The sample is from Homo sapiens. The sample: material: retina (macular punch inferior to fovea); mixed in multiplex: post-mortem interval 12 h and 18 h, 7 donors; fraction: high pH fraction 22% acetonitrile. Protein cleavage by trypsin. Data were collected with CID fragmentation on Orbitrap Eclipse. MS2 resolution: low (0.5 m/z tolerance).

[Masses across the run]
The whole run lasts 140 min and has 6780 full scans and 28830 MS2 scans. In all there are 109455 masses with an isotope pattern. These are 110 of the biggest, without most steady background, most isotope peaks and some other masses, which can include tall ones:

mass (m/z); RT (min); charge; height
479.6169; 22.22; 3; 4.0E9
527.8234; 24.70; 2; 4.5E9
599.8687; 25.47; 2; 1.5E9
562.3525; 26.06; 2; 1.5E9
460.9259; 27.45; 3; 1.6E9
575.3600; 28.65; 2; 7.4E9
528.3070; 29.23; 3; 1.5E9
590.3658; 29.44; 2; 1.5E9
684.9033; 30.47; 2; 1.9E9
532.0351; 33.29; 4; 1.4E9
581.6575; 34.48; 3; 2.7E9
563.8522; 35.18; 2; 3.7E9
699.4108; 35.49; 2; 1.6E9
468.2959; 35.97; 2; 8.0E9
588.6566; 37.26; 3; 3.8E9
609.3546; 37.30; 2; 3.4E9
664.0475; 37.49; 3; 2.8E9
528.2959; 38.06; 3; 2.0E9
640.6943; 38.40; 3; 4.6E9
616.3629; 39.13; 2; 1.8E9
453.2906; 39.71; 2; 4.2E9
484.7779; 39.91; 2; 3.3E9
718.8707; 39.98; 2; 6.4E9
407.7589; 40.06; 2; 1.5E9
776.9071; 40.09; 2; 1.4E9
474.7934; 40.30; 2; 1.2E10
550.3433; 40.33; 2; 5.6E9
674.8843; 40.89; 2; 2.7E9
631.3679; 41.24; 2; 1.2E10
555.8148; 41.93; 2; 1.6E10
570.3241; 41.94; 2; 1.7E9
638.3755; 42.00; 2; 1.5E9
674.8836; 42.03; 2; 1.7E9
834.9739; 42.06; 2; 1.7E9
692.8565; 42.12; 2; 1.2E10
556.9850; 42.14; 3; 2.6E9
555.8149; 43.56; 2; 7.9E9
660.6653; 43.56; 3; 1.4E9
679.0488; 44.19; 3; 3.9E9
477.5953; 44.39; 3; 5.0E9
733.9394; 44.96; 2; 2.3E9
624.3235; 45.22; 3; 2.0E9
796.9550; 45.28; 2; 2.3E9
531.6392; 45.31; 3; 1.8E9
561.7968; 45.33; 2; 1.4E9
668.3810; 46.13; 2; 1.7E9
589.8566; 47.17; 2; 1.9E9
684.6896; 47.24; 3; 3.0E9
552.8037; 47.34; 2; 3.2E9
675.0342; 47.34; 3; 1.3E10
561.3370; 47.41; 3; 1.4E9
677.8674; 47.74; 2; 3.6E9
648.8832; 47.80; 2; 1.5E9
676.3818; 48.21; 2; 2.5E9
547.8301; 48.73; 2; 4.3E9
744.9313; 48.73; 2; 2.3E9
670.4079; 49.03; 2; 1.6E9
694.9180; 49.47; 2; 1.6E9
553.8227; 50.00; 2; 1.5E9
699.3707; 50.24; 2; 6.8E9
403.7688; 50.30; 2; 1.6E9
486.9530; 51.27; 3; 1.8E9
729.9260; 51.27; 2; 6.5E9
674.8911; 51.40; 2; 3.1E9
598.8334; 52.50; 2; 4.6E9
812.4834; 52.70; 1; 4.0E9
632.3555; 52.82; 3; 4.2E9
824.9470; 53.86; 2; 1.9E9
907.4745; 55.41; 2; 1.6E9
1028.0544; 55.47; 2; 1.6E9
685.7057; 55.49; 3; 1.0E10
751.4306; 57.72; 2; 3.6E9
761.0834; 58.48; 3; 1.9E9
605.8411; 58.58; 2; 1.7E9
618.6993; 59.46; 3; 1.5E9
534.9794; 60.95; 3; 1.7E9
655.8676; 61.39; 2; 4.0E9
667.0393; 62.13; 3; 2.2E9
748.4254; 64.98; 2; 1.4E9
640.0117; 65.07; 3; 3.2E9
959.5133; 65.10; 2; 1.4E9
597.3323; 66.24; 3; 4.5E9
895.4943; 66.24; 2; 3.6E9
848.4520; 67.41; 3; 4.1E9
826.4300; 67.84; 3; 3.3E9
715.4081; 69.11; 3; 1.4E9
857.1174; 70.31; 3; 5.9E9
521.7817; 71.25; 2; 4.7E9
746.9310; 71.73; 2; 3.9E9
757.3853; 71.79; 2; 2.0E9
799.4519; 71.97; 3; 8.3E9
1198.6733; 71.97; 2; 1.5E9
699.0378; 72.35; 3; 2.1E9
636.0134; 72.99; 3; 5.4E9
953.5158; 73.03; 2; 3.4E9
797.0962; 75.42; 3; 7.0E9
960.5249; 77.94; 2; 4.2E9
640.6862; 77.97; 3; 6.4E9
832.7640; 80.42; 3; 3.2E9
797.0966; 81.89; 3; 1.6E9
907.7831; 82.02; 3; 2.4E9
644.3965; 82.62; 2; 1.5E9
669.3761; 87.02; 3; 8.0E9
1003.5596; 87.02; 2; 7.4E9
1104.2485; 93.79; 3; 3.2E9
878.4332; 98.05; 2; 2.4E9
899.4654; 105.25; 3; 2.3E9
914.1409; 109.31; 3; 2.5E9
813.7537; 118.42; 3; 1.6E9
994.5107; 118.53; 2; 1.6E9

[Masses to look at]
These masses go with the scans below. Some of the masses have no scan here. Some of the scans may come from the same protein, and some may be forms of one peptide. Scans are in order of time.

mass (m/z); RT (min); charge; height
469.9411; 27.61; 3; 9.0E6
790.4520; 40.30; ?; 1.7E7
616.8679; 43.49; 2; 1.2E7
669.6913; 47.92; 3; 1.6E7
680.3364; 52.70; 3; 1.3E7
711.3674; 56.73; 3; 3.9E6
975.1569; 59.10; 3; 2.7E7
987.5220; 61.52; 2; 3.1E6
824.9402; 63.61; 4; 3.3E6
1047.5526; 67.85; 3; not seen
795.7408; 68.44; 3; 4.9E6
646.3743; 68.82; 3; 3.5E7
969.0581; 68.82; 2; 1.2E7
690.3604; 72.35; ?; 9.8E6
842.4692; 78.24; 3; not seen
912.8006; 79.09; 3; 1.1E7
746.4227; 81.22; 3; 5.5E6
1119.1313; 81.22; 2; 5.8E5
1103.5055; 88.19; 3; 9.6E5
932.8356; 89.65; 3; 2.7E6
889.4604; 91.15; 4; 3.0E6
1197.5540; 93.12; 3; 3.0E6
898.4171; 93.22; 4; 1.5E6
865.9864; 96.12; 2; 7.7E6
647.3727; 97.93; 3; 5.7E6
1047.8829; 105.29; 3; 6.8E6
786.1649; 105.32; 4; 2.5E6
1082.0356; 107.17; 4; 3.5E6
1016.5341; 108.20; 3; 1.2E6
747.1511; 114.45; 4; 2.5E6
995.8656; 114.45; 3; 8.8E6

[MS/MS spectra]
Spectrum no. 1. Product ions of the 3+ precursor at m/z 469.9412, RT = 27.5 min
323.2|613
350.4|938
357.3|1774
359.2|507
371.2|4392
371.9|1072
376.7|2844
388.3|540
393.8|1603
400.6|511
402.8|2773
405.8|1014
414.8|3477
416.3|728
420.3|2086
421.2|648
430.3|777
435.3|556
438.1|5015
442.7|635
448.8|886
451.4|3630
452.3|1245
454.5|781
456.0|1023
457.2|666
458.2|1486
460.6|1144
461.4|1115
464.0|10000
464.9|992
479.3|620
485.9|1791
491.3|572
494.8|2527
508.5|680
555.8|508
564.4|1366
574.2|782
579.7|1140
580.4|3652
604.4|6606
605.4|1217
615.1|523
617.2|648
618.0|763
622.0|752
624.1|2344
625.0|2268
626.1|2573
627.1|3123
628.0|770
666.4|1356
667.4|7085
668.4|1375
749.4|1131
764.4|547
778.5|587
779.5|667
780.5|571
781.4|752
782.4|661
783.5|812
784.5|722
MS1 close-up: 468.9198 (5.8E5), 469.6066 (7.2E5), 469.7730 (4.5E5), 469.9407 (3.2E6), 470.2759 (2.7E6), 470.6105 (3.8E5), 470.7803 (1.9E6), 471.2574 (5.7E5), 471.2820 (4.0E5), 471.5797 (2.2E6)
Peak annotations:
- 371.2: b4^2
- 402.8: y4^2
- 405.8: b5-H2O^2
- 414.8: b5^2
- 420.3: b1
- 421.2: b1 M+1
- 451.4: y1
- 452.3: y1 M+1
- 464.0: precursor-H2O^3
- 479.3: b6^2
- 491.3: b2
- 494.8: y6^2
- 580.4: y2
- 604.4: b3
- 605.4: b3 M+1
- 667.4: y3
- 668.4: y3 M+1
Candidate: [TMTpro]-DALHSEK[TMTpro] - confident, 99%
From: Protein diaphanous homolog 1 (DIAPH1, O60610)

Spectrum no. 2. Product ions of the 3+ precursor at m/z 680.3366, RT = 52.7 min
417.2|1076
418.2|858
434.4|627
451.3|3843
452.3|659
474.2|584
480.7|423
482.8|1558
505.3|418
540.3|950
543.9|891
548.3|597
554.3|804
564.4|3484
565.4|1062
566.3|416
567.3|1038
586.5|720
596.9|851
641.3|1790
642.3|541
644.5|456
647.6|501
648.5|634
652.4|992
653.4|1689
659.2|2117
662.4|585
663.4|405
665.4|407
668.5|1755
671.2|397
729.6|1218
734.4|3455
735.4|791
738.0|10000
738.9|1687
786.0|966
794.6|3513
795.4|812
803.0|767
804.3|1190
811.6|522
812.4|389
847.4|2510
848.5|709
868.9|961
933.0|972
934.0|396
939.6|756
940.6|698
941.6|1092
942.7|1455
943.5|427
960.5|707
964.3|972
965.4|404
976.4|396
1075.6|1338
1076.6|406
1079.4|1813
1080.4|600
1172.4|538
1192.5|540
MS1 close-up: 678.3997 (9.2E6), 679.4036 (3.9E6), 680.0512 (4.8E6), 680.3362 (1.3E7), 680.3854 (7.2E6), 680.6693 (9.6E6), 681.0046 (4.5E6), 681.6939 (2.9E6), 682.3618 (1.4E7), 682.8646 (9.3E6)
Peak annotations:
- 417.2: y3
- 482.8: y7^2
- 505.3: b2
- 540.3: y8^2
- 554.3: y4
- 596.9: y9^2
- 641.3: y5
- 642.3: y5 M+1
- 653.4: y10^2
- 734.4: b4
- 735.4: b4 M+1
- 804.3: y6
- 847.4: b5
- 848.5: b5 M+1
- 868.9: b12^2
- 933.0: b13^2
- 960.5: b6
- 964.3: y7
- 965.4: y7 M+1
- 1075.6: b7
- 1076.6: b7 M+1
- 1079.4: y8
- 1080.4: y8 M+1
- 1192.5: y9
Candidate: [TMTpro]-ISNDLLDC[Carbamidomethyl]YSHNQR - confident, 99%
From: LisH domain-containing protein ARMC9 (ARMC9, Q7Z3E5)

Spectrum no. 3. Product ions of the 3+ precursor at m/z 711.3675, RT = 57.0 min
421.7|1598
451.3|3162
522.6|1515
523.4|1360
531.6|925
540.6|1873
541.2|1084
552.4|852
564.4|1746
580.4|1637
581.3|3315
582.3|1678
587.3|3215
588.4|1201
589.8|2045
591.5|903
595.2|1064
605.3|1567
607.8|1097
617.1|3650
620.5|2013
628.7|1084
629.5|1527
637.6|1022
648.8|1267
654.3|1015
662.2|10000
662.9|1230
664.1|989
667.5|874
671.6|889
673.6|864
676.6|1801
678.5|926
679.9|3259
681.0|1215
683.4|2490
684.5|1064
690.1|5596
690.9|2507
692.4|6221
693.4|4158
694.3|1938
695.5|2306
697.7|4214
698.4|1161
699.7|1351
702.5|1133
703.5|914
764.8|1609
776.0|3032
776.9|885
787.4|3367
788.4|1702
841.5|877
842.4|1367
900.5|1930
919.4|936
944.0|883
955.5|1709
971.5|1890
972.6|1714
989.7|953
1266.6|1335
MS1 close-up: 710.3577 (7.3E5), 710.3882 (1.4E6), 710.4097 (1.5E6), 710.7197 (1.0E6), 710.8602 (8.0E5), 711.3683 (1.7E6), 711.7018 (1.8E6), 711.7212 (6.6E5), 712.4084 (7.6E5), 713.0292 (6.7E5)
Peak annotations:
- 564.4: y11^2
- 581.3: b9^2
- 587.3: y5
- 588.4: y5 M+1
- 607.8: y12^2 or b10-H2O^2
- 617.1: b10^2
- 673.6: b11^2
- 692.4: b4
- 787.4: y7
- 788.4: y7 M+1
- 900.5: y8
- 944.0: b16^2
- 971.5: y9
Candidate: [TMTpro]-AQGMPESGVALAEGFHAR - fairly confident, 90%
From: Mitofusin-1 (MFN1, Q8IWA4)

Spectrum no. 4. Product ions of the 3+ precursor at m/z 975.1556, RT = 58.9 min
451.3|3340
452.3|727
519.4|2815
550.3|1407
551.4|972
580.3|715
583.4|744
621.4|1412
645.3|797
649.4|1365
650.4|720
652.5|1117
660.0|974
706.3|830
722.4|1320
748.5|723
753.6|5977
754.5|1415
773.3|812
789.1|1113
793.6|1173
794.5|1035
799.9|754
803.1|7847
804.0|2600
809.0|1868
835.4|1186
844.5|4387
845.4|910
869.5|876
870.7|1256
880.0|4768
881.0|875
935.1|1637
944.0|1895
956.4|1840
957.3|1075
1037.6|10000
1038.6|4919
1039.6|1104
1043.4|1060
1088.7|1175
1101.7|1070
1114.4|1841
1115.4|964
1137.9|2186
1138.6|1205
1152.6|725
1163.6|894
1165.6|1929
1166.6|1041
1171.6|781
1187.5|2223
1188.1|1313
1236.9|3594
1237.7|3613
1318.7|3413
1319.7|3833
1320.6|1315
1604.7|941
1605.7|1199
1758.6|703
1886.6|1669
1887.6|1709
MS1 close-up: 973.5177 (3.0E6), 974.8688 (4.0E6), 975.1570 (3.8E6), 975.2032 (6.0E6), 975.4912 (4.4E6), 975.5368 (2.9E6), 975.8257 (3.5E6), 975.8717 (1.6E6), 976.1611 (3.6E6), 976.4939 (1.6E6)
Peak annotations:
- 451.3: y1
- 452.3: y1 M+1
- 519.4: y7^2
- 583.4: y8^2
- 621.4: y3
- 645.3: y10-H2O^2
- 706.3: b5
- 722.4: y4
- 773.3: b14^2
- 799.9: b15-H2O^2
- 809.0: b15^2
- 835.4: b16-H2O^2
- 844.5: b16^2
- 869.5: y5
- 880.0: b17^2
- 935.1: b18-H2O^2
- 944.0: b18^2
- 956.4: b7
- 957.3: b7 M+1
- 1037.6: y7
- 1038.6: y7 M+1
- 1043.4: b8
- 1101.7: b21^2
- 1114.4: b9
- 1115.4: b9 M+1
- 1165.6: y8
- 1166.6: y8 M+1
- 1236.9: b24^2
- 1758.6: b17
- 1886.6: b18
- 1887.6: b18 M+1
Candidate: [TMTpro]-ASGDASYSAGDSGDAAAQPAFTGIK[TMTpro] - confident, 99%
From: Band 4.1-like protein 3 (EPB41L3, Q9Y2J2)

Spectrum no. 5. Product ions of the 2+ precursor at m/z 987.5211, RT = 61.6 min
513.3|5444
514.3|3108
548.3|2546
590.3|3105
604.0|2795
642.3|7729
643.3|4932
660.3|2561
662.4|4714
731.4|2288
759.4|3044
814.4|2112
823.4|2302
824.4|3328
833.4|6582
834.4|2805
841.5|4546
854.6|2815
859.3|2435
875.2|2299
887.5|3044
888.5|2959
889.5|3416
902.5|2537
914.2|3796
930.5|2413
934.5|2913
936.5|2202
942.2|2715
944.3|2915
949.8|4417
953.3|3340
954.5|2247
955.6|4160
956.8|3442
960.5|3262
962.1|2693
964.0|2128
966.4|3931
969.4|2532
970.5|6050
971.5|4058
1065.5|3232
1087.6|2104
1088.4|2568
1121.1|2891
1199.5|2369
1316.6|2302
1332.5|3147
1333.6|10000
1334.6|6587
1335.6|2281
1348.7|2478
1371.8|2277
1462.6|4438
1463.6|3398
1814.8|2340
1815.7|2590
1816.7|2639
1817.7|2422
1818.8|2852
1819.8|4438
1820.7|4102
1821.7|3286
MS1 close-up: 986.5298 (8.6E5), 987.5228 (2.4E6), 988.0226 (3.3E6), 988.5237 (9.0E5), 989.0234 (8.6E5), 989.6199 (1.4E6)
Peak annotations:
- 513.3: y4
- 642.3: y5
- 660.3: b4
- 731.4: a5
- 759.4: b5
- 814.4: y7
- 887.5: b6
- 1087.6: y9
- 1199.5: b9-H2O
- 1332.5: b10
Candidate: [TMTpro]-GLANVQWSGDEPLQR - tentative, 60%
From: LisH domain-containing protein ARMC9 (ARMC9, Q7Z3E5), if the peptide is right

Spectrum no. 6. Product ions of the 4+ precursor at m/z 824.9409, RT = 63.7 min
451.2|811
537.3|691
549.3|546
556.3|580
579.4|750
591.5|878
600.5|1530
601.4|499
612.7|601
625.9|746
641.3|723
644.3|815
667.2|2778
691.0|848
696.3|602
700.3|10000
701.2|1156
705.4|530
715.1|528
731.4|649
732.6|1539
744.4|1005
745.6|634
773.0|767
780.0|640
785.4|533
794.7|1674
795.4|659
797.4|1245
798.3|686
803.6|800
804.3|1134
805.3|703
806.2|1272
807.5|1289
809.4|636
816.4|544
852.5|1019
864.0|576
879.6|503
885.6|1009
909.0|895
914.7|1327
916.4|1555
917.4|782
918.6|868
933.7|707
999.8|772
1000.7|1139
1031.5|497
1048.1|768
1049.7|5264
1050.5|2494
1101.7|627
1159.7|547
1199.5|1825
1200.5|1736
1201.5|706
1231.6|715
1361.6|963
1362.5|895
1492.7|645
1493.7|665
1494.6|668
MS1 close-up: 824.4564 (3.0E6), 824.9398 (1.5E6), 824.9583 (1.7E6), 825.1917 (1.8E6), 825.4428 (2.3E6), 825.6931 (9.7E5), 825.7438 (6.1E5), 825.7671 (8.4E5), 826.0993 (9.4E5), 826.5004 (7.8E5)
Peak annotations:
- 556.3: y6
- 591.5: y12-H2O^2
- 600.5: y12^2
- 700.3: b12^3
- 731.4: y14^2
- 732.6: b13^3
- 744.4: y8
- 794.7: b14^3
- 797.4: y9-H2O
- 885.6: b17^3
- 909.0: y17^2
- 914.7: b18^3
- 916.4: y10
- 917.4: y10 M+1
- 918.6: b10^2
- 1031.5: b6-NH3
- 1049.7: b12^2
- 1199.5: y12
- 1200.5: y12 M+1
Candidate: [TMTpro]-REESLEK[TMTpro]EPEYVPWTATSGPGGIR - confident, 99%
From: Nuclear pore complex protein Nup133 (NUP133, Q8WUM0)

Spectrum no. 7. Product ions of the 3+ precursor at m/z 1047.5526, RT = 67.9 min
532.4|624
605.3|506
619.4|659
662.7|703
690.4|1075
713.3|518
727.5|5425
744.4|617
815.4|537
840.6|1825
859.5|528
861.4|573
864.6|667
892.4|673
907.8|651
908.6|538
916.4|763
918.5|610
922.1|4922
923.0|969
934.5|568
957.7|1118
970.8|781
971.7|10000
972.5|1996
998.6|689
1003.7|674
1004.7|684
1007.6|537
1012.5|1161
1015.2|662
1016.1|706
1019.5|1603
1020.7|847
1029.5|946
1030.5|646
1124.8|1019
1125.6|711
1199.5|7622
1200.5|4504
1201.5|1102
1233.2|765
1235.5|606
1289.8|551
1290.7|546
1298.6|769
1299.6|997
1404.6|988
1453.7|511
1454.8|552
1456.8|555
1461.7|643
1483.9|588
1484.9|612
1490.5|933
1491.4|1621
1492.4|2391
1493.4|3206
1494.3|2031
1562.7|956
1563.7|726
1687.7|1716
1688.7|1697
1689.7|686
Against scan 6, this peptide measures about 156.10 Da lighter. Recurring here: that scan's y8 and y10. Shifted by that mass, divided by the ion's charge: that scan's b10^2 to 840.6 (b9^2 here), b12^2 to 971.7 (b11^2 here).
Peak annotations:
- 727.5: b7^2
- 744.4: y8
- 815.4: y9
- 840.6: b9^2
- 892.4: b5
- 916.4: y10
- 922.1: b10^2
- 971.7: b11^2
- 1199.5: y12 or b15^2
- 1289.8: y21^2
- 1298.6: y13
- 1453.7: b7
- 1454.8: b7 M+1
- 1461.7: y14
- 1483.9: b22^2
- 1687.7: y16
- 1688.7: y16 M+1
Candidate: [TMTpro]-EESLEK[TMTpro]EPEYVPWTATSGPGGIR - confident, 99%
From: Nuclear pore complex protein Nup133 (NUP133, Q8WUM0)

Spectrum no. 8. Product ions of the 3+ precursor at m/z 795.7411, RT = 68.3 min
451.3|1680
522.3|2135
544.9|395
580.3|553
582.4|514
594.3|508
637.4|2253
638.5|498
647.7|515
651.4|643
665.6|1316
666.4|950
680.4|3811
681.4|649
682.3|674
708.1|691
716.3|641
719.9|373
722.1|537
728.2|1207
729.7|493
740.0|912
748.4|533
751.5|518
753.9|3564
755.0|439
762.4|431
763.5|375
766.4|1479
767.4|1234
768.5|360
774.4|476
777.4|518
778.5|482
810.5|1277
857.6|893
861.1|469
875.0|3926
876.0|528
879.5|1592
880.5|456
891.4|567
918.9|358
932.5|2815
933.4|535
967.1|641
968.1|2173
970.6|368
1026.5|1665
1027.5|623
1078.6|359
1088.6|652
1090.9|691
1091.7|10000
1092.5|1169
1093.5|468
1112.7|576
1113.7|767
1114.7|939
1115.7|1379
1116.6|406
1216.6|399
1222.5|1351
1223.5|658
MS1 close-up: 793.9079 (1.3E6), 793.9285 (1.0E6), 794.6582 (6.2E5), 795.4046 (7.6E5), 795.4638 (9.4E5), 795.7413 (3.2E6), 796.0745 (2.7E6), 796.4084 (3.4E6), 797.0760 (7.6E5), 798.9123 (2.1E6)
Peak annotations:
- 451.3: y1
- 522.3: y2
- 594.3: b3
- 637.4: y3
- 638.5: y3 M+1
- 680.4: b10^2
- 753.9: b11^2
- 762.4: b5
- 766.4: y4
- 810.5: b12^2
- 875.0: b13^2
- 879.5: y5
- 880.5: y5 M+1
- 891.4: b6
- 932.5: b14^2
- 968.1: b15^2
- 1026.5: y6
- 1027.5: y6 M+1
- 1222.5: b9
- 1223.5: b9 M+1
Candidate: [TMTpro]-GMTPAEAEMHFLEN[Deamidated]AK[TMTpro] - confident, 99%
From: Band 4.1-like protein 3 (EPB41L3, Q9Y2J2)

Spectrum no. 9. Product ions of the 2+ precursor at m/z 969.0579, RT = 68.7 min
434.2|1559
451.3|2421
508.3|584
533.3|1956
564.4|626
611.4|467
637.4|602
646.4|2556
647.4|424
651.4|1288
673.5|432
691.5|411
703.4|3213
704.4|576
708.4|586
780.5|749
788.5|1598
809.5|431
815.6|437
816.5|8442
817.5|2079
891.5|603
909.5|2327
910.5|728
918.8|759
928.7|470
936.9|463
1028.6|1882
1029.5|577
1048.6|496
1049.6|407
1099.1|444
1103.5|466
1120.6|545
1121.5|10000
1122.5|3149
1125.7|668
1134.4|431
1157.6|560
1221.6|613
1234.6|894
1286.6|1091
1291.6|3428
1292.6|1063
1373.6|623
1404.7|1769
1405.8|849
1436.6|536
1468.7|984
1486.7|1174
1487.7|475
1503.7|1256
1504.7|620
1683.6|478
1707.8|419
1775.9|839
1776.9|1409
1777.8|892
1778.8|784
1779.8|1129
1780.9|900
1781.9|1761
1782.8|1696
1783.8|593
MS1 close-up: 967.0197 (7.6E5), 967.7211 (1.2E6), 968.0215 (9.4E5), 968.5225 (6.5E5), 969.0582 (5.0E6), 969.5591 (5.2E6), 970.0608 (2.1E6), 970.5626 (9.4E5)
Peak annotations:
- 434.2: b1
- 451.3: y1
- 533.3: b2
- 564.4: y2
- 637.4: y9-H2O^2
- 646.4: b3
- 647.4: b3 M+1
- 651.4: y3
- 703.4: b4
- 704.4: b4 M+1
- 780.5: y4
- 788.5: a5
- 816.5: b5
- 817.5: b5 M+1
- 891.5: y5-H2O
- 909.5: y5
- 910.5: y5 M+1
- 1028.6: b7
- 1029.5: b7 M+1
- 1103.5: y7-H2O
- 1121.5: y7
- 1122.5: y7 M+1
- 1157.6: b8
- 1234.6: y8
- 1286.6: b9
- 1291.6: y9
- 1292.6: y9 M+1
- 1373.6: b10
- 1404.7: y10
- 1405.8: y10 M+1
- 1468.7: b11-H2O
- 1486.7: b11
- 1487.7: b11 M+1
- 1503.7: y11
- 1504.7: y11 M+1
Candidate: [TMTpro]-EVLGLPDEESIK[TMTpro] - confident, 99%
From: ABC-type organic anion transporter ABCA8 (ABCA8, O94911)

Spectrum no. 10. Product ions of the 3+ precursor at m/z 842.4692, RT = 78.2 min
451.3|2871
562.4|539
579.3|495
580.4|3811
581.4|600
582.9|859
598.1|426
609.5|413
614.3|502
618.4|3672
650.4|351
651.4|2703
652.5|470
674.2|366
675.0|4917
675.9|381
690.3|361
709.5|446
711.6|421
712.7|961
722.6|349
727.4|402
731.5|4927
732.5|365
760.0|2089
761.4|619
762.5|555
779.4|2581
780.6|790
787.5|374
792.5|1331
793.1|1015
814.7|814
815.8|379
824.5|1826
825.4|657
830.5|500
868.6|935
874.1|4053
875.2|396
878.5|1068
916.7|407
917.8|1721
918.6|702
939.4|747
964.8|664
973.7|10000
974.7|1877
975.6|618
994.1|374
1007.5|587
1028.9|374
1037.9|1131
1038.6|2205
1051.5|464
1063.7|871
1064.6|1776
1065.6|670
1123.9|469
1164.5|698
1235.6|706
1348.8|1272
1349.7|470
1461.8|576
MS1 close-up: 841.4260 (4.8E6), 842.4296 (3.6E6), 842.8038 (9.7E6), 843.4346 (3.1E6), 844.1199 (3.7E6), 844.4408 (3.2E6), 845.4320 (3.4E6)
Peak annotations:
- 451.3: y1
- 562.4: y2-H2O
- 580.4: y2
- 581.4: y2 M+1
- 582.9: b8^2
- 609.5: b9-H2O^2
- 618.4: b9^2
- 651.4: y3
- 652.5: y3 M+1
- 675.0: b10^2
- 731.5: b11^2
- 760.0: b12^2
- 761.4: y4-H2O
- 779.4: y4
- 780.6: y4 M+1
- 824.5: b13^2
- 874.1: b14^2
- 878.5: y5
- 973.7: b16^2
- 1007.5: y6
- 1037.9: b17^2
- 1051.5: b7
- 1064.6: y7
- 1065.6: y7 M+1
- 1164.5: b8
- 1235.6: b9
- 1348.8: b10
- 1349.7: b10 M+1
- 1461.8: b11
Candidate: [TMTpro]-STINESDIAILGEVQAEK[TMTpro] - confident, 99%
From: ABC-type organic anion transporter ABCA8 (ABCA8, O94911)

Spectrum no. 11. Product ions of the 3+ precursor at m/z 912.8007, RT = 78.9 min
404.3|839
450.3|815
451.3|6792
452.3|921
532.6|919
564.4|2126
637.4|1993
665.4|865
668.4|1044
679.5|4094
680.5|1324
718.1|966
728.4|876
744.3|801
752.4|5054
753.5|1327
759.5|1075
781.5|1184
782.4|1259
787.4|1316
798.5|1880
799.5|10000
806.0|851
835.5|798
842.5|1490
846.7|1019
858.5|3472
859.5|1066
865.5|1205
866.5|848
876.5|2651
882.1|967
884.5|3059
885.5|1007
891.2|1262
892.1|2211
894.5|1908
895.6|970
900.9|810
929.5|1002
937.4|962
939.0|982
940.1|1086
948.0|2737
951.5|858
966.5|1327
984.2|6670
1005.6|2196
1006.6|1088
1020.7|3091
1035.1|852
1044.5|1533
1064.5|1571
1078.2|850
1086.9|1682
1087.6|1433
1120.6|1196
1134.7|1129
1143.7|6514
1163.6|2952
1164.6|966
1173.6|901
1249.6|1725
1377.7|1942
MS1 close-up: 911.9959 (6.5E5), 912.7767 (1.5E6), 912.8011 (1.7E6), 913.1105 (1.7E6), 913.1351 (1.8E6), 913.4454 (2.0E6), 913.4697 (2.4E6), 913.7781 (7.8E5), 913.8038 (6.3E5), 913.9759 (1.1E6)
Peak annotations:
- 404.3: b1
- 451.3: y1
- 452.3: y1 M+1
- 564.4: y2
- 679.5: y3
- 718.1: b10^2
- 744.3: y10^2
- 759.5: b4
- 782.4: b11^2
- 842.5: y4
- 858.5: b5
- 859.5: b5 M+1
- 929.5: y5
- 939.0: b14-H2O^2
- 940.1: y13^2
- 948.0: b14^2
- 1005.6: b6
- 1006.6: b6 M+1
- 1020.7: b15-H2O^2
- 1044.5: y6
- 1078.2: b16-H2O^2
- 1086.9: b16^2
- 1120.6: b7
- 1134.7: b17-H2O^2
- 1143.7: b17^2
- 1173.6: y7
- 1249.6: b8
- 1377.7: b9
Candidate: [TMTpro]-VQLNVFDEQGEEDSYDLK[TMTpro] - confident, 99%
From: Protein diaphanous homolog 1 (DIAPH1, O60610)

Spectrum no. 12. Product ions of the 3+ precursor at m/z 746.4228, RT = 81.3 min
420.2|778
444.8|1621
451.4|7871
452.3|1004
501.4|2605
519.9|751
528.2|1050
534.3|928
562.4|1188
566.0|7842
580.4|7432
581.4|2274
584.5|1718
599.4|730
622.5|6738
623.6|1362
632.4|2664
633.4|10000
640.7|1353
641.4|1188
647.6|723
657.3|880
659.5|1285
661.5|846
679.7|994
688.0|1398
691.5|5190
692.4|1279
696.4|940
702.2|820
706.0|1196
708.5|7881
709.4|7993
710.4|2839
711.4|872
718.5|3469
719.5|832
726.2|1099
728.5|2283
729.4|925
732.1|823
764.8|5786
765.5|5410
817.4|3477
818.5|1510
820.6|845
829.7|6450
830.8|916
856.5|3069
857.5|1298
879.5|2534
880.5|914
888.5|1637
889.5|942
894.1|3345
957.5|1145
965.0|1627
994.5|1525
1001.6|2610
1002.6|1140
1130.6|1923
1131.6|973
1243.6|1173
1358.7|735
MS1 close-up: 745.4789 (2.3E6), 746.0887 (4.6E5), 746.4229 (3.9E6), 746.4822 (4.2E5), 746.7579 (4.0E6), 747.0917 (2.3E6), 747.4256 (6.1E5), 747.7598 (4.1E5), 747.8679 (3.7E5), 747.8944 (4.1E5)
Peak annotations:
- 451.4: y1
- 452.3: y1 M+1
- 501.4: b7^2
- 562.4: y2-H2O
- 566.0: b8^2
- 580.4: y2
- 581.4: y2 M+1
- 622.5: b9^2
- 633.4: a3
- 661.5: b3
- 708.5: b11^2
- 709.4: y3
- 710.4: y3 M+1
- 718.5: b4
- 719.5: b4 M+1
- 764.8: b12^2
- 817.4: b5
- 818.5: b5 M+1
- 820.6: b13-H2O^2
- 829.7: b13^2
- 879.5: y5
- 880.5: y5 M+1
- 888.5: b6
- 889.5: b6 M+1
- 894.1: b14^2
- 994.5: y6
- 1001.6: b7
- 1002.6: b7 M+1
- 1130.6: b8
- 1131.6: b8 M+1
- 1243.6: b9
- 1358.7: b10
Candidate: [TMTpro]-ENLGVALEIDGLEEK[TMTpro] - confident, 99%
From: Coiled-coil domain-containing protein 167 (CCDC167, Q9P0B6)

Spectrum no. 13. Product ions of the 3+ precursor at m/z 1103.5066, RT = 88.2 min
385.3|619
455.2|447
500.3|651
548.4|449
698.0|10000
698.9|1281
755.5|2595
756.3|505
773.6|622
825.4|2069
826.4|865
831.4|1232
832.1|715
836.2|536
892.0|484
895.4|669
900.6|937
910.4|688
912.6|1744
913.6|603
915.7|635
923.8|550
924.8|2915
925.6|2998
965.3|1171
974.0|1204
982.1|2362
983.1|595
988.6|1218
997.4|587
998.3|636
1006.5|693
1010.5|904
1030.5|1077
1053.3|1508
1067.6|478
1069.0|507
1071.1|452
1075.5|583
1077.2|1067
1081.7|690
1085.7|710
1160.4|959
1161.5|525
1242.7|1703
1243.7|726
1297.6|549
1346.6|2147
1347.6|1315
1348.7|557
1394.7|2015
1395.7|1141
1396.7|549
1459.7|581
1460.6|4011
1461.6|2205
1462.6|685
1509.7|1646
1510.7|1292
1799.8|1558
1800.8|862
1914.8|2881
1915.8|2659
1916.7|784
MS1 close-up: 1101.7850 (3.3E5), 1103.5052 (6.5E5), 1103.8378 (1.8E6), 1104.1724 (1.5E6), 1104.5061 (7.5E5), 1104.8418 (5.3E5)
Peak annotations:
- 385.3: y3
- 500.3: y4
- 698.0: y12^2
- 755.5: y13^2
- 825.4: y7
- 826.4: y7 M+1
- 895.4: y8-NH3
- 900.6: b12^2
- 910.4: b5
- 912.6: y8
- 913.6: y8 M+1
- 924.8: y16^2
- 982.1: y17^2
- 997.4: b6
- 1006.5: b14^2
- 1075.5: y18^2
- 1160.4: b7
- 1161.5: b7 M+1
- 1242.7: b18^2
- 1297.6: y11
- 1346.6: b8
- 1394.7: y12
- 1395.7: y12 M+1
- 1460.6: b9
- 1461.6: b9 M+1
- 1509.7: y13
- 1510.7: y13 M+1
- 1799.8: b12
- 1800.8: b12 M+1
- 1914.8: b13
- 1915.8: b13 M+1
Candidate: [TMTpro]-GMC[Carbamidomethyl]EQSYWNPLEDPPC[Carbamidomethyl]QSPLDDPLR - confident, 99%
From: Tetratricopeptide repeat protein 7B (TTC7B, Q86TV6)

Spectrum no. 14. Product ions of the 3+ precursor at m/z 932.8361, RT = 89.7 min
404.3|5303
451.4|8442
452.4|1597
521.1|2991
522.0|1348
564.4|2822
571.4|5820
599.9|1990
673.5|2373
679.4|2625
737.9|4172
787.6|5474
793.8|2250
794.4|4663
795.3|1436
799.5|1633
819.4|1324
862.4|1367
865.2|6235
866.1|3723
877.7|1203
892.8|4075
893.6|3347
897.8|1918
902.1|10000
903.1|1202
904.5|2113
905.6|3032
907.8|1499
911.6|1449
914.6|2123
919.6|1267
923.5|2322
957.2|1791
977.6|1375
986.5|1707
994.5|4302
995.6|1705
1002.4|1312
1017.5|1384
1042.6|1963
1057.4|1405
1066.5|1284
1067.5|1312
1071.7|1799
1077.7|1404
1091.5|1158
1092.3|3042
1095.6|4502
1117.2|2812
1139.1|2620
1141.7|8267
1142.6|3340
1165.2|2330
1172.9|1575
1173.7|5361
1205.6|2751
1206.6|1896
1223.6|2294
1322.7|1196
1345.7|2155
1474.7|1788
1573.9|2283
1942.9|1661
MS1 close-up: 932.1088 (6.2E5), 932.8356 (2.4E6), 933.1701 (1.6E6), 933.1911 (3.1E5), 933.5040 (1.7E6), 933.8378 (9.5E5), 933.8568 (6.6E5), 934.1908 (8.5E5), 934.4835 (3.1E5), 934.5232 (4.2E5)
Peak annotations:
- 404.3: b1
- 451.4: y1
- 452.4: y1 M+1
- 564.4: y2
- 571.4: b8^2
- 599.9: b9^2
- 673.5: b10^2
- 679.4: y3
- 737.9: b11^2
- 787.6: b12^2
- 794.4: y4
- 795.3: y4 M+1
- 799.5: b5
- 819.4: y12-H2O^2
- 892.8: b14-H2O^2
- 902.1: b14^2
- 911.6: b6-NH3
- 923.5: y5
- 977.6: y6-NH3
- 994.5: y6
- 995.6: y6 M+1
- 1002.4: b16^2
- 1042.6: b7
- 1077.7: y7-H2O
- 1095.6: y7
- 1117.2: b18^2
- 1141.7: b8
- 1142.6: b8 M+1
- 1173.7: b19^2
- 1205.6: y8-H2O
- 1223.6: y8
- 1322.7: y9
- 1345.7: b10
- 1474.7: b11
- 1573.9: b12
Candidate: [TMTpro]-VPANLENVGFEVQTAEDDLK[TMTpro] - confident, 99%
From: Complement component C6 (C6, P13671)

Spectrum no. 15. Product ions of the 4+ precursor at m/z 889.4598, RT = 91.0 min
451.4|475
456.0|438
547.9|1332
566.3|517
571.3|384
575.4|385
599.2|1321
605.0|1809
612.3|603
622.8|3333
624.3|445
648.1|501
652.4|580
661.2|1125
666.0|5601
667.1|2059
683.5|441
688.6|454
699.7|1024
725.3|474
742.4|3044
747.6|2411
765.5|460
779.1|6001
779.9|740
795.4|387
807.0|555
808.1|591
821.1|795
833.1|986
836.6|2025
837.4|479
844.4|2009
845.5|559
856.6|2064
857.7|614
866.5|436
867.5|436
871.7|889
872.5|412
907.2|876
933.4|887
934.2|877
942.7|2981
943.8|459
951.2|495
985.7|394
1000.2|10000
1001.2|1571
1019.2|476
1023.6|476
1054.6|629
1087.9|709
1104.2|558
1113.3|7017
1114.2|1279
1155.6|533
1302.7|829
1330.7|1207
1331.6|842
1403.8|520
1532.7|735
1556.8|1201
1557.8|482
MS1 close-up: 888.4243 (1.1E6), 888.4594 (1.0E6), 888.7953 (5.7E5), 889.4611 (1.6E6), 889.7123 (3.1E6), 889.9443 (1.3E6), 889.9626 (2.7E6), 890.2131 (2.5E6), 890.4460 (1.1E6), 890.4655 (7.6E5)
Peak annotations:
- 612.3: b5^2
- 648.1: b6^2
- 652.4: y5
- 666.0: y11^2
- 683.5: b7^2
- 747.6: b8^2
- 765.5: y6
- 779.1: y13^2
- 821.1: b9^2
- 836.6: y14^2
- 856.6: b10^2
- 866.5: b2
- 871.7: y15^2
- 907.2: b11^2
- 942.7: b12^2
- 1000.2: b13^2
- 1023.6: y8
- 1104.2: b15-H2O^2
- 1113.3: b15^2
- 1330.7: y11
- 1331.6: y11 M+1
- 1556.8: y13
- 1557.8: y13 M+1
Candidate: [TMTpro]-K[TMTpro]EIEDAAQFATADPEPPLEELGYHIY - confident, 99%
From: Pyruvate dehydrogenase E1 component subunit alpha, somatic form, mitochondrial (PDHA1, P08559)

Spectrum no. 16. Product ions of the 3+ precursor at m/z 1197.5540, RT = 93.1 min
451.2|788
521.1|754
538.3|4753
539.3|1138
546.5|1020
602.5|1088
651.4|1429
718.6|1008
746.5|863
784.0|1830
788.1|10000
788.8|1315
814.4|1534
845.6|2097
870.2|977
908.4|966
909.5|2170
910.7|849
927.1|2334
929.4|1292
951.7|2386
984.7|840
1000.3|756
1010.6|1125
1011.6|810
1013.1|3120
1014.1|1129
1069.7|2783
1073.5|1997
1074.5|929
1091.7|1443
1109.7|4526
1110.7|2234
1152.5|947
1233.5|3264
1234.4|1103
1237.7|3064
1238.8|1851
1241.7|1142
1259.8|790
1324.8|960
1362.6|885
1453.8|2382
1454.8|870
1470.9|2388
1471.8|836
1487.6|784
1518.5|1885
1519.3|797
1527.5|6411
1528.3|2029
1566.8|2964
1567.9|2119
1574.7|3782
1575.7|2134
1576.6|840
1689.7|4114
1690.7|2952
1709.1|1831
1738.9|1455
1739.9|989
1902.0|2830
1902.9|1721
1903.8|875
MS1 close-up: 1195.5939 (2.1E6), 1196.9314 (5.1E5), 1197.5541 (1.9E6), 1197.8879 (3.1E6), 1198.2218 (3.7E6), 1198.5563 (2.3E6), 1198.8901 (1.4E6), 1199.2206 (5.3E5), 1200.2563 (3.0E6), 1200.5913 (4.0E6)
Peak annotations:
- 451.2: y3
- 538.3: y4
- 539.3: y4 M+1
- 602.5: b3
- 651.4: y5
- 746.5: b5
- 784.0: b12^2
- 788.1: y13^2
- 814.4: y6
- 845.6: y14^2
- 870.2: b14^2
- 909.5: b6
- 910.7: b6 M+1
- 927.1: y15^2
- 929.4: y7
- 951.7: b15^2
- 984.7: y16^2
- 1010.6: b7
- 1011.6: b7 M+1
- 1013.1: y17^2
- 1069.7: y18^2
- 1073.5: y9
- 1074.5: y9 M+1
- 1091.7: b8-H2O
- 1109.7: b8
- 1110.7: b8 M+1
- 1233.5: y10
- 1234.4: y10 M+1
- 1237.7: b9
- 1238.8: b9 M+1
- 1241.7: y21^2
- 1259.8: b20^2
- 1324.8: b10
- 1362.6: y11
- 1453.8: b11
- 1454.8: b11 M+1
- 1470.9: b24^2
- 1527.5: b25^2
- 1566.8: b12
- 1567.9: b12 M+1
- 1574.7: y13
- 1575.7: y13 M+1
- 1689.7: y14
- 1690.7: y14 M+1
- 1709.1: b28^2
- 1738.9: b14
- 1739.9: b14 M+1
- 1902.0: b15
- 1902.9: b15 M+1
Candidate: [TMTpro]-ALLGSYTVQSELGDYDPDEC[Carbamidomethyl]GSDYISEFR - confident, 99%
From: Band 4.1-like protein 3 (EPB41L3, Q9Y2J2)

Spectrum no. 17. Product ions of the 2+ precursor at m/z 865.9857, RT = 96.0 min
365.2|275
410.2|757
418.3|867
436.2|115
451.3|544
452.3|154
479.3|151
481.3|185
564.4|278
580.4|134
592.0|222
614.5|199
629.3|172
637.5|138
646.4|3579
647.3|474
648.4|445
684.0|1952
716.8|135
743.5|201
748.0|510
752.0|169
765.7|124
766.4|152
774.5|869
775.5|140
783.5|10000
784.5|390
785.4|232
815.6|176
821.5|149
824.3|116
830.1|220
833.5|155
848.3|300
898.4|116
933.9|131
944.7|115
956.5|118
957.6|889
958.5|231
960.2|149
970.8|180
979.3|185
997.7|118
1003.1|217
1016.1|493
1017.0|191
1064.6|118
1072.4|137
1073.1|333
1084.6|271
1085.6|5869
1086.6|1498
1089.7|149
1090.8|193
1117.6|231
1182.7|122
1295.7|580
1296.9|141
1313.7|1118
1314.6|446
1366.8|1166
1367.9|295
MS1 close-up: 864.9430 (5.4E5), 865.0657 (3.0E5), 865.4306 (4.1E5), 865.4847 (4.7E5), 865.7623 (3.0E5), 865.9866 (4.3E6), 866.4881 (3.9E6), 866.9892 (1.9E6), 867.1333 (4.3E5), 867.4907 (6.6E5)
Peak annotations:
- 365.2: y3
- 418.3: b1
- 646.4: y6
- 647.3: y6 M+1
- 743.5: b4
- 774.5: y7
- 775.5: y7 M+1
- 957.6: b6
- 958.5: b6 M+1
- 1085.6: b7
- 1086.6: b7 M+1
- 1117.6: y10
- 1182.7: b8
- 1313.7: y12
- 1314.6: y12 M+1
- 1366.8: b10
- 1367.9: b10 M+1
Candidate: [TMTpro]-LPVEDVQPLAQAF - confident, 99%
From: ABC-type organic anion transporter ABCA8 (ABCA8, O94911)

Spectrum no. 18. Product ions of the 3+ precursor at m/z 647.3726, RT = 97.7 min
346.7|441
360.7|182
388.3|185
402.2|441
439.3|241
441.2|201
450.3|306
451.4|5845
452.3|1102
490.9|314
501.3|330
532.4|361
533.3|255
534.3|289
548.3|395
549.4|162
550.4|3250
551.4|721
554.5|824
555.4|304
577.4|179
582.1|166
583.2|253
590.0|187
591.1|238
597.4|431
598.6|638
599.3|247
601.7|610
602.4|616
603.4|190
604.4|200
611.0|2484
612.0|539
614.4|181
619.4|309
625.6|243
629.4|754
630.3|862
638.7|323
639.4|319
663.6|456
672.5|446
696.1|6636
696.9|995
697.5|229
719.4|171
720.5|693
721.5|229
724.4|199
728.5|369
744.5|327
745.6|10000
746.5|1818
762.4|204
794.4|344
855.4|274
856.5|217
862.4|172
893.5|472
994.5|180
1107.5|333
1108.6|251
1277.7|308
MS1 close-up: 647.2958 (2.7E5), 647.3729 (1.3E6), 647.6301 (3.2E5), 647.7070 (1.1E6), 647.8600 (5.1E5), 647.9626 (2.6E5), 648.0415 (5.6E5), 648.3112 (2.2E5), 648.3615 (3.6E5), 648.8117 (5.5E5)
Peak annotations:
- 441.2: b4
- 451.4: y1
- 452.3: y1 M+1
- 550.4: y2
- 551.4: y2 M+1
- 554.5: b10^2
- 611.0: b11^2
- 630.3: b12-H2O^2
- 639.4: b12^2
- 663.6: y3
- 696.1: b13^2
- 720.5: y4
- 721.5: y4 M+1
- 745.6: b14^2
- 994.5: b9
- 1107.5: b10
- 1108.6: b10 M+1
- 1277.7: b12
Candidate: [Acetyl]-GDILAHESELLGLVK[TMTpro] - confident, 99%
From: LisH domain-containing protein ARMC9 (ARMC9, Q7Z3E5)

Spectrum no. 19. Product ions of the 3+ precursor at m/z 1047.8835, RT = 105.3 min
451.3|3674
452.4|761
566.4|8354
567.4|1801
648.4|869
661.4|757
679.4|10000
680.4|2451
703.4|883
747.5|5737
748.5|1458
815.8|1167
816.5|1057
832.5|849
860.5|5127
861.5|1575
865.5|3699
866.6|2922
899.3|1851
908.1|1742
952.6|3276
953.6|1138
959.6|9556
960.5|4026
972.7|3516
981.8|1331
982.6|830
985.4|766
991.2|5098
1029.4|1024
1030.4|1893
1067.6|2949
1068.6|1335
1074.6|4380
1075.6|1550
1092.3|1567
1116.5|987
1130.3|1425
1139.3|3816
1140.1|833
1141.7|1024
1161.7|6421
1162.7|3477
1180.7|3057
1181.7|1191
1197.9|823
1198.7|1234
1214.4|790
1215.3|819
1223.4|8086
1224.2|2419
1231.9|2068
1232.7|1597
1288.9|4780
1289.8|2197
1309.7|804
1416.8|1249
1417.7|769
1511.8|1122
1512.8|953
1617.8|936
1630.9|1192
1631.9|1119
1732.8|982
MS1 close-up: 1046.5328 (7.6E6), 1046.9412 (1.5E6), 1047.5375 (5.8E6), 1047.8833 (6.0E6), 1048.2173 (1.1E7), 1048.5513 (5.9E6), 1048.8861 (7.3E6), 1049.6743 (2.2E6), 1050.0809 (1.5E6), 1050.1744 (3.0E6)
Peak annotations:
- 451.3: y1
- 452.4: y1 M+1
- 566.4: y2
- 567.4: y2 M+1
- 648.4: b3
- 661.4: y3-H2O
- 679.4: y3
- 680.4: y3 M+1
- 747.5: b4
- 748.5: b4 M+1
- 860.5: b5
- 861.5: b5 M+1
- 865.5: y4
- 908.1: b15-H2O^2
- 952.6: y5
- 953.6: y5 M+1
- 959.6: b6
- 960.5: b6 M+1
- 972.7: b16-H2O^2
- 981.8: b16^2
- 991.2: y15^2
- 1067.6: y6
- 1068.6: y6 M+1
- 1074.6: b7
- 1075.6: b7 M+1
- 1092.3: y17^2
- 1130.3: b19-H2O^2
- 1139.3: b19^2
- 1141.7: y18^2
- 1161.7: b8
- 1162.7: b8 M+1
- 1180.7: y7
- 1181.7: y7 M+1
- 1223.4: b20-H2O^2
- 1288.9: b21^2
- 1309.7: y8
- 1416.8: b11
- 1417.7: b11 M+1
- 1511.8: y10
- 1512.8: y10 M+1
- 1630.9: b13
- 1631.9: b13 M+1
Candidate: [TMTpro]-DDLVLVDSPGTDVTTELDSWIDK[TMTpro] - confident, 99%
From: Mitofusin-1 (MFN1, Q8IWA4)

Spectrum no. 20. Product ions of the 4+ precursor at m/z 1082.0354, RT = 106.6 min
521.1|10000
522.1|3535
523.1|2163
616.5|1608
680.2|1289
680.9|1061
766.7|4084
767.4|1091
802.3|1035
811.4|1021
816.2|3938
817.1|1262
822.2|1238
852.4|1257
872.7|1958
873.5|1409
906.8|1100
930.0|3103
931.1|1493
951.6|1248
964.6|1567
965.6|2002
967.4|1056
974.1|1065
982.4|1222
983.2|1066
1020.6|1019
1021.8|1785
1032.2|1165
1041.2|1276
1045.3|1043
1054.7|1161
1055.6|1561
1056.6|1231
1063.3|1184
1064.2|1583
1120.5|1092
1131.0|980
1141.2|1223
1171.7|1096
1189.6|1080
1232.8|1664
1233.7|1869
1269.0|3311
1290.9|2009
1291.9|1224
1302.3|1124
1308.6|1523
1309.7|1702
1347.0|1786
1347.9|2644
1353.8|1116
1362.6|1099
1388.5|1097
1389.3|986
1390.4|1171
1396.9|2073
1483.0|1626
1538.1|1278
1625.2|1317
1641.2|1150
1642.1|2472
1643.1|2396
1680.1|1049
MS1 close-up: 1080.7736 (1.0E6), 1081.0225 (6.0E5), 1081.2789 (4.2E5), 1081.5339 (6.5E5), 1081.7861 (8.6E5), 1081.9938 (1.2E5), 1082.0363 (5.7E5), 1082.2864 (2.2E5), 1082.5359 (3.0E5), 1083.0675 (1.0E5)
Peak annotations:
- 616.5: b8^2
- 680.2: b9^2
- 766.7: b11^2
- 816.2: y7 or b12^2
- 822.2: y22^3
- 852.4: b5
- 872.7: b13^2
- 930.0: b14^2
- 965.6: b6
- 1171.7: y10
- 1189.6: y21^2
- 1232.8: y22^2
- 1308.6: y11
- 1347.0: y24^2
Candidate: [TMTpro]-DLGMMIHEQGDVIDSIEANVENAEVHVQQANQQLSR selected as M+3 - fairly confident, 85%
From: Syntaxin-7 (STX7, O15400)

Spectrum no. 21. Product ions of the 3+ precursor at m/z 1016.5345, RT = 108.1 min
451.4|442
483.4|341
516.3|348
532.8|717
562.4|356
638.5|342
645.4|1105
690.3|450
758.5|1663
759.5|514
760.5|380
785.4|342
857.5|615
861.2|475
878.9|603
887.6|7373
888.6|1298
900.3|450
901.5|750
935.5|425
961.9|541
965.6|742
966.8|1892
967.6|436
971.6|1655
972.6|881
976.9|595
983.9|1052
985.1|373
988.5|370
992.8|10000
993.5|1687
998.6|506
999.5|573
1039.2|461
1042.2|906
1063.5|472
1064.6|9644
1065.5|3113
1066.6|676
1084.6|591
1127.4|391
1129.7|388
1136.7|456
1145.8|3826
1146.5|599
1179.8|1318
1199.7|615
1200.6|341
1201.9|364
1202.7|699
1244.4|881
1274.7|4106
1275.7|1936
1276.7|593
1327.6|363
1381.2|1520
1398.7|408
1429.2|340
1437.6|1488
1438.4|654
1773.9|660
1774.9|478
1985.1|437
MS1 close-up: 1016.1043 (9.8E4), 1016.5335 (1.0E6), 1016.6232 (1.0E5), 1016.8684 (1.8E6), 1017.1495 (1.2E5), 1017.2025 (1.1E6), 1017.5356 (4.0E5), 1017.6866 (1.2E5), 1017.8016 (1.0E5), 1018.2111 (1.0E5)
Peak annotations:
- 516.3: y4
- 562.4: b3
- 645.4: y5
- 758.5: y6
- 759.5: y6 M+1
- 857.5: y7
- 861.2: b14^2
- 887.6: y15^2
- 965.6: b7
- 971.6: y8
- 972.6: y8 M+1
- 983.9: y17-NH3^2 or y17-H2O^2
- 992.8: y17^2
- 1039.2: b17^2
- 1042.2: y18^2
- 1064.6: b8
- 1065.5: b8 M+1
- 1084.6: y9
- 1136.7: b19-H2O^2
- 1145.8: b19^2
- 1199.7: y10
- 1200.6: y10 M+1
- 1274.7: b10
- 1275.7: b10 M+1
- 1381.2: b23^2
- 1398.7: y12
- 1437.6: b24^2
- 1773.9: y15
- 1774.9: y15 M+1
Candidate: [TMTpro]-GSLSSNDVPLPDYAQDLNVIEEVIR - confident, 99%
From: Dymeclin (DYM, Q7RTS9)

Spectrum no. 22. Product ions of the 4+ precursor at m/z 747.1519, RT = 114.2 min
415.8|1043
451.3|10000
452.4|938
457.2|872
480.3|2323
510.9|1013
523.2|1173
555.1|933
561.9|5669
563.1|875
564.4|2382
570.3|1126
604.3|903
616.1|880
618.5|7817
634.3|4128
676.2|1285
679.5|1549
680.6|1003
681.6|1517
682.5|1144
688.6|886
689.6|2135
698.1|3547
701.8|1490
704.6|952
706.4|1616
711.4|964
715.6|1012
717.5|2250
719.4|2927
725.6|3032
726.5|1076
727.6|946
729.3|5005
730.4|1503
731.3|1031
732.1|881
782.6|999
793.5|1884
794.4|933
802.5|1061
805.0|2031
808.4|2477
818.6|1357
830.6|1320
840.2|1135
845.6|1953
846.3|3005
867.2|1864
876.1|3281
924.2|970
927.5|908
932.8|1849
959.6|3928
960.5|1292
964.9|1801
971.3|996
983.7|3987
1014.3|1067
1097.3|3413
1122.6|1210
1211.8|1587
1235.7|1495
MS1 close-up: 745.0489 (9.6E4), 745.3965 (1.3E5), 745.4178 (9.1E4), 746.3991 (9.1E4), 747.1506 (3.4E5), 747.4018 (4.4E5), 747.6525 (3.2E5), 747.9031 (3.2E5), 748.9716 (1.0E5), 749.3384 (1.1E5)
Peak annotations:
- 451.3: y1
- 452.4: y1 M+1
- 510.9: y6^2
- 561.9: b7^2
- 564.4: y2
- 604.3: b3
- 679.5: y3
- 717.5: b4
- 793.5: y4
- 794.4: y4 M+1
- 802.5: a5
- 805.0: b11^2
- 818.6: y11^2
- 830.6: b5
- 876.1: y12^2
- 932.8: y13^2
- 959.6: b6
- 960.5: b6 M+1
- 983.7: b14^2
- 1014.3: y14^2
- 1097.3: b16^2
- 1122.6: b7
- 1211.8: b18^2
- 1235.7: b8
Candidate: [TMTpro]-ALDLLEYIDEEEDININDLK[TMTpro] - confident, 99%
From: Nuclear pore complex protein Nup133 (NUP133, Q8WUM0)

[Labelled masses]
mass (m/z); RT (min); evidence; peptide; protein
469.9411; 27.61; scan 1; [TMTpro]-DALHSEK[TMTpro]; DIAPH1
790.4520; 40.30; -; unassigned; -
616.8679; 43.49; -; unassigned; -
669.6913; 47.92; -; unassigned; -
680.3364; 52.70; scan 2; [TMTpro]-ISNDLLDC[Carbamidomethyl]YSHNQR; ARMC9
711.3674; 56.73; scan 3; [TMTpro]-AQGMPESGVALAEGFHAR; MFN1
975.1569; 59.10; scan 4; [TMTpro]-ASGDASYSAGDSGDAAAQPAFTGIK[TMTpro]; EPB41L3
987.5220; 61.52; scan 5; [TMTpro]-GLANVQWSGDEPLQR (uncertain); ARMC9, if the peptide is right
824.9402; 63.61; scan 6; [TMTpro]-REESLEK[TMTpro]EPEYVPWTATSGPGGIR; NUP133
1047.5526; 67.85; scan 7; [TMTpro]-EESLEK[TMTpro]EPEYVPWTATSGPGGIR; NUP133
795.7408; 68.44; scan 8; [TMTpro]-GMTPAEAEMHFLEN[Deamidated]AK[TMTpro]; EPB41L3
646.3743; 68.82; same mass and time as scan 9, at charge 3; [TMTpro]-EVLGLPDEESIK[TMTpro]; ABCA8
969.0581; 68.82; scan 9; [TMTpro]-EVLGLPDEESIK[TMTpro]; ABCA8
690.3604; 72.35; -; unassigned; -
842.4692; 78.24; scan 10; [TMTpro]-STINESDIAILGEVQAEK[TMTpro]; ABCA8
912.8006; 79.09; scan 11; [TMTpro]-VQLNVFDEQGEEDSYDLK[TMTpro]; DIAPH1
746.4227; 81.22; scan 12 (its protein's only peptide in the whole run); [TMTpro]-ENLGVALEIDGLEEK[TMTpro]; CCDC167 (rests on one peptide)
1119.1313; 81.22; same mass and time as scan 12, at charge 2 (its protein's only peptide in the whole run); [TMTpro]-ENLGVALEIDGLEEK[TMTpro]; CCDC167 (rests on one peptide)
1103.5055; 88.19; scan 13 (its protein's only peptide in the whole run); [TMTpro]-GMC[Carbamidomethyl]EQSYWNPLEDPPC[Carbamidomethyl]QSPLDDPLR; TTC7B (rests on one peptide)
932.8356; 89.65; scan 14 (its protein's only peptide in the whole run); [TMTpro]-VPANLENVGFEVQTAEDDLK[TMTpro]; C6 (rests on one peptide)
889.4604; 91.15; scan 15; [TMTpro]-K[TMTpro]EIEDAAQFATADPEPPLEELGYHIY; PDHA1
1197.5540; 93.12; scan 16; [TMTpro]-ALLGSYTVQSELGDYDPDEC[Carbamidomethyl]GSDYISEFR; EPB41L3
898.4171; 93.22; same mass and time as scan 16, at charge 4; [TMTpro]-ALLGSYTVQSELGDYDPDEC[Carbamidomethyl]GSDYISEFR; EPB41L3
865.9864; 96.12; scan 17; [TMTpro]-LPVEDVQPLAQAF; ABCA8
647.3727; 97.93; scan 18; [Acetyl]-GDILAHESELLGLVK[TMTpro]; ARMC9
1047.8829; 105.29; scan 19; [TMTpro]-DDLVLVDSPGTDVTTELDSWIDK[TMTpro]; MFN1
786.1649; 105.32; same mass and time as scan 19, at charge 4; [TMTpro]-DDLVLVDSPGTDVTTELDSWIDK[TMTpro]; MFN1
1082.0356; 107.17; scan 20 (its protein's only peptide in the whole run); [TMTpro]-DLGMMIHEQGDVIDSIEANVENAEVHVQQANQQLSR selected as M+3; STX7 (rests on one peptide)
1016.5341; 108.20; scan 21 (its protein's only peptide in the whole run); [TMTpro]-GSLSSNDVPLPDYAQDLNVIEEVIR; DYM (rests on one peptide)
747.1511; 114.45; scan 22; [TMTpro]-ALDLLEYIDEEEDININDLK[TMTpro]; NUP133
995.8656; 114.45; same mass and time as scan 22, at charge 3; [TMTpro]-ALDLLEYIDEEEDININDLK[TMTpro]; NUP133

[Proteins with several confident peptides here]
- Scans 1 and 11: 2 peptides of Protein diaphanous homolog 1 (DIAPH1, O60610). These scans cover residues 360-377 and 521-527 of its 1272 residues.
- Scans 2 and 18: 2 peptides of LisH domain-containing protein ARMC9 (ARMC9, Q7Z3E5). These scans cover residues 2-16 and 361-374 of its 818 residues. Scan 5 may belong here too.
- Scans 3 and 19: 2 peptides of Mitofusin-1 (MFN1, Q8IWA4). These scans cover residues 172-194 and 296-313 of its 741 residues.
- Scans 4, 8 and 16: 3 peptides of Band 4.1-like protein 3 (EPB41L3, Q9Y2J2). These scans cover residues 226-254, 276-291 and 866-890 of its 1087 residues.
- Scans 6, 7 and 22: 3 peptides of Nuclear pore complex protein Nup133 (NUP133, Q8WUM0). These scans cover residues 752-775 and 1051-1070 of its 1156 residues.
- Scans 9, 10 and 17: 3 peptides of ABC-type organic anion transporter ABCA8 (ABCA8, O94911). These scans cover residues 103-114, 794-811 and 1553-1565 of its 1621 residues.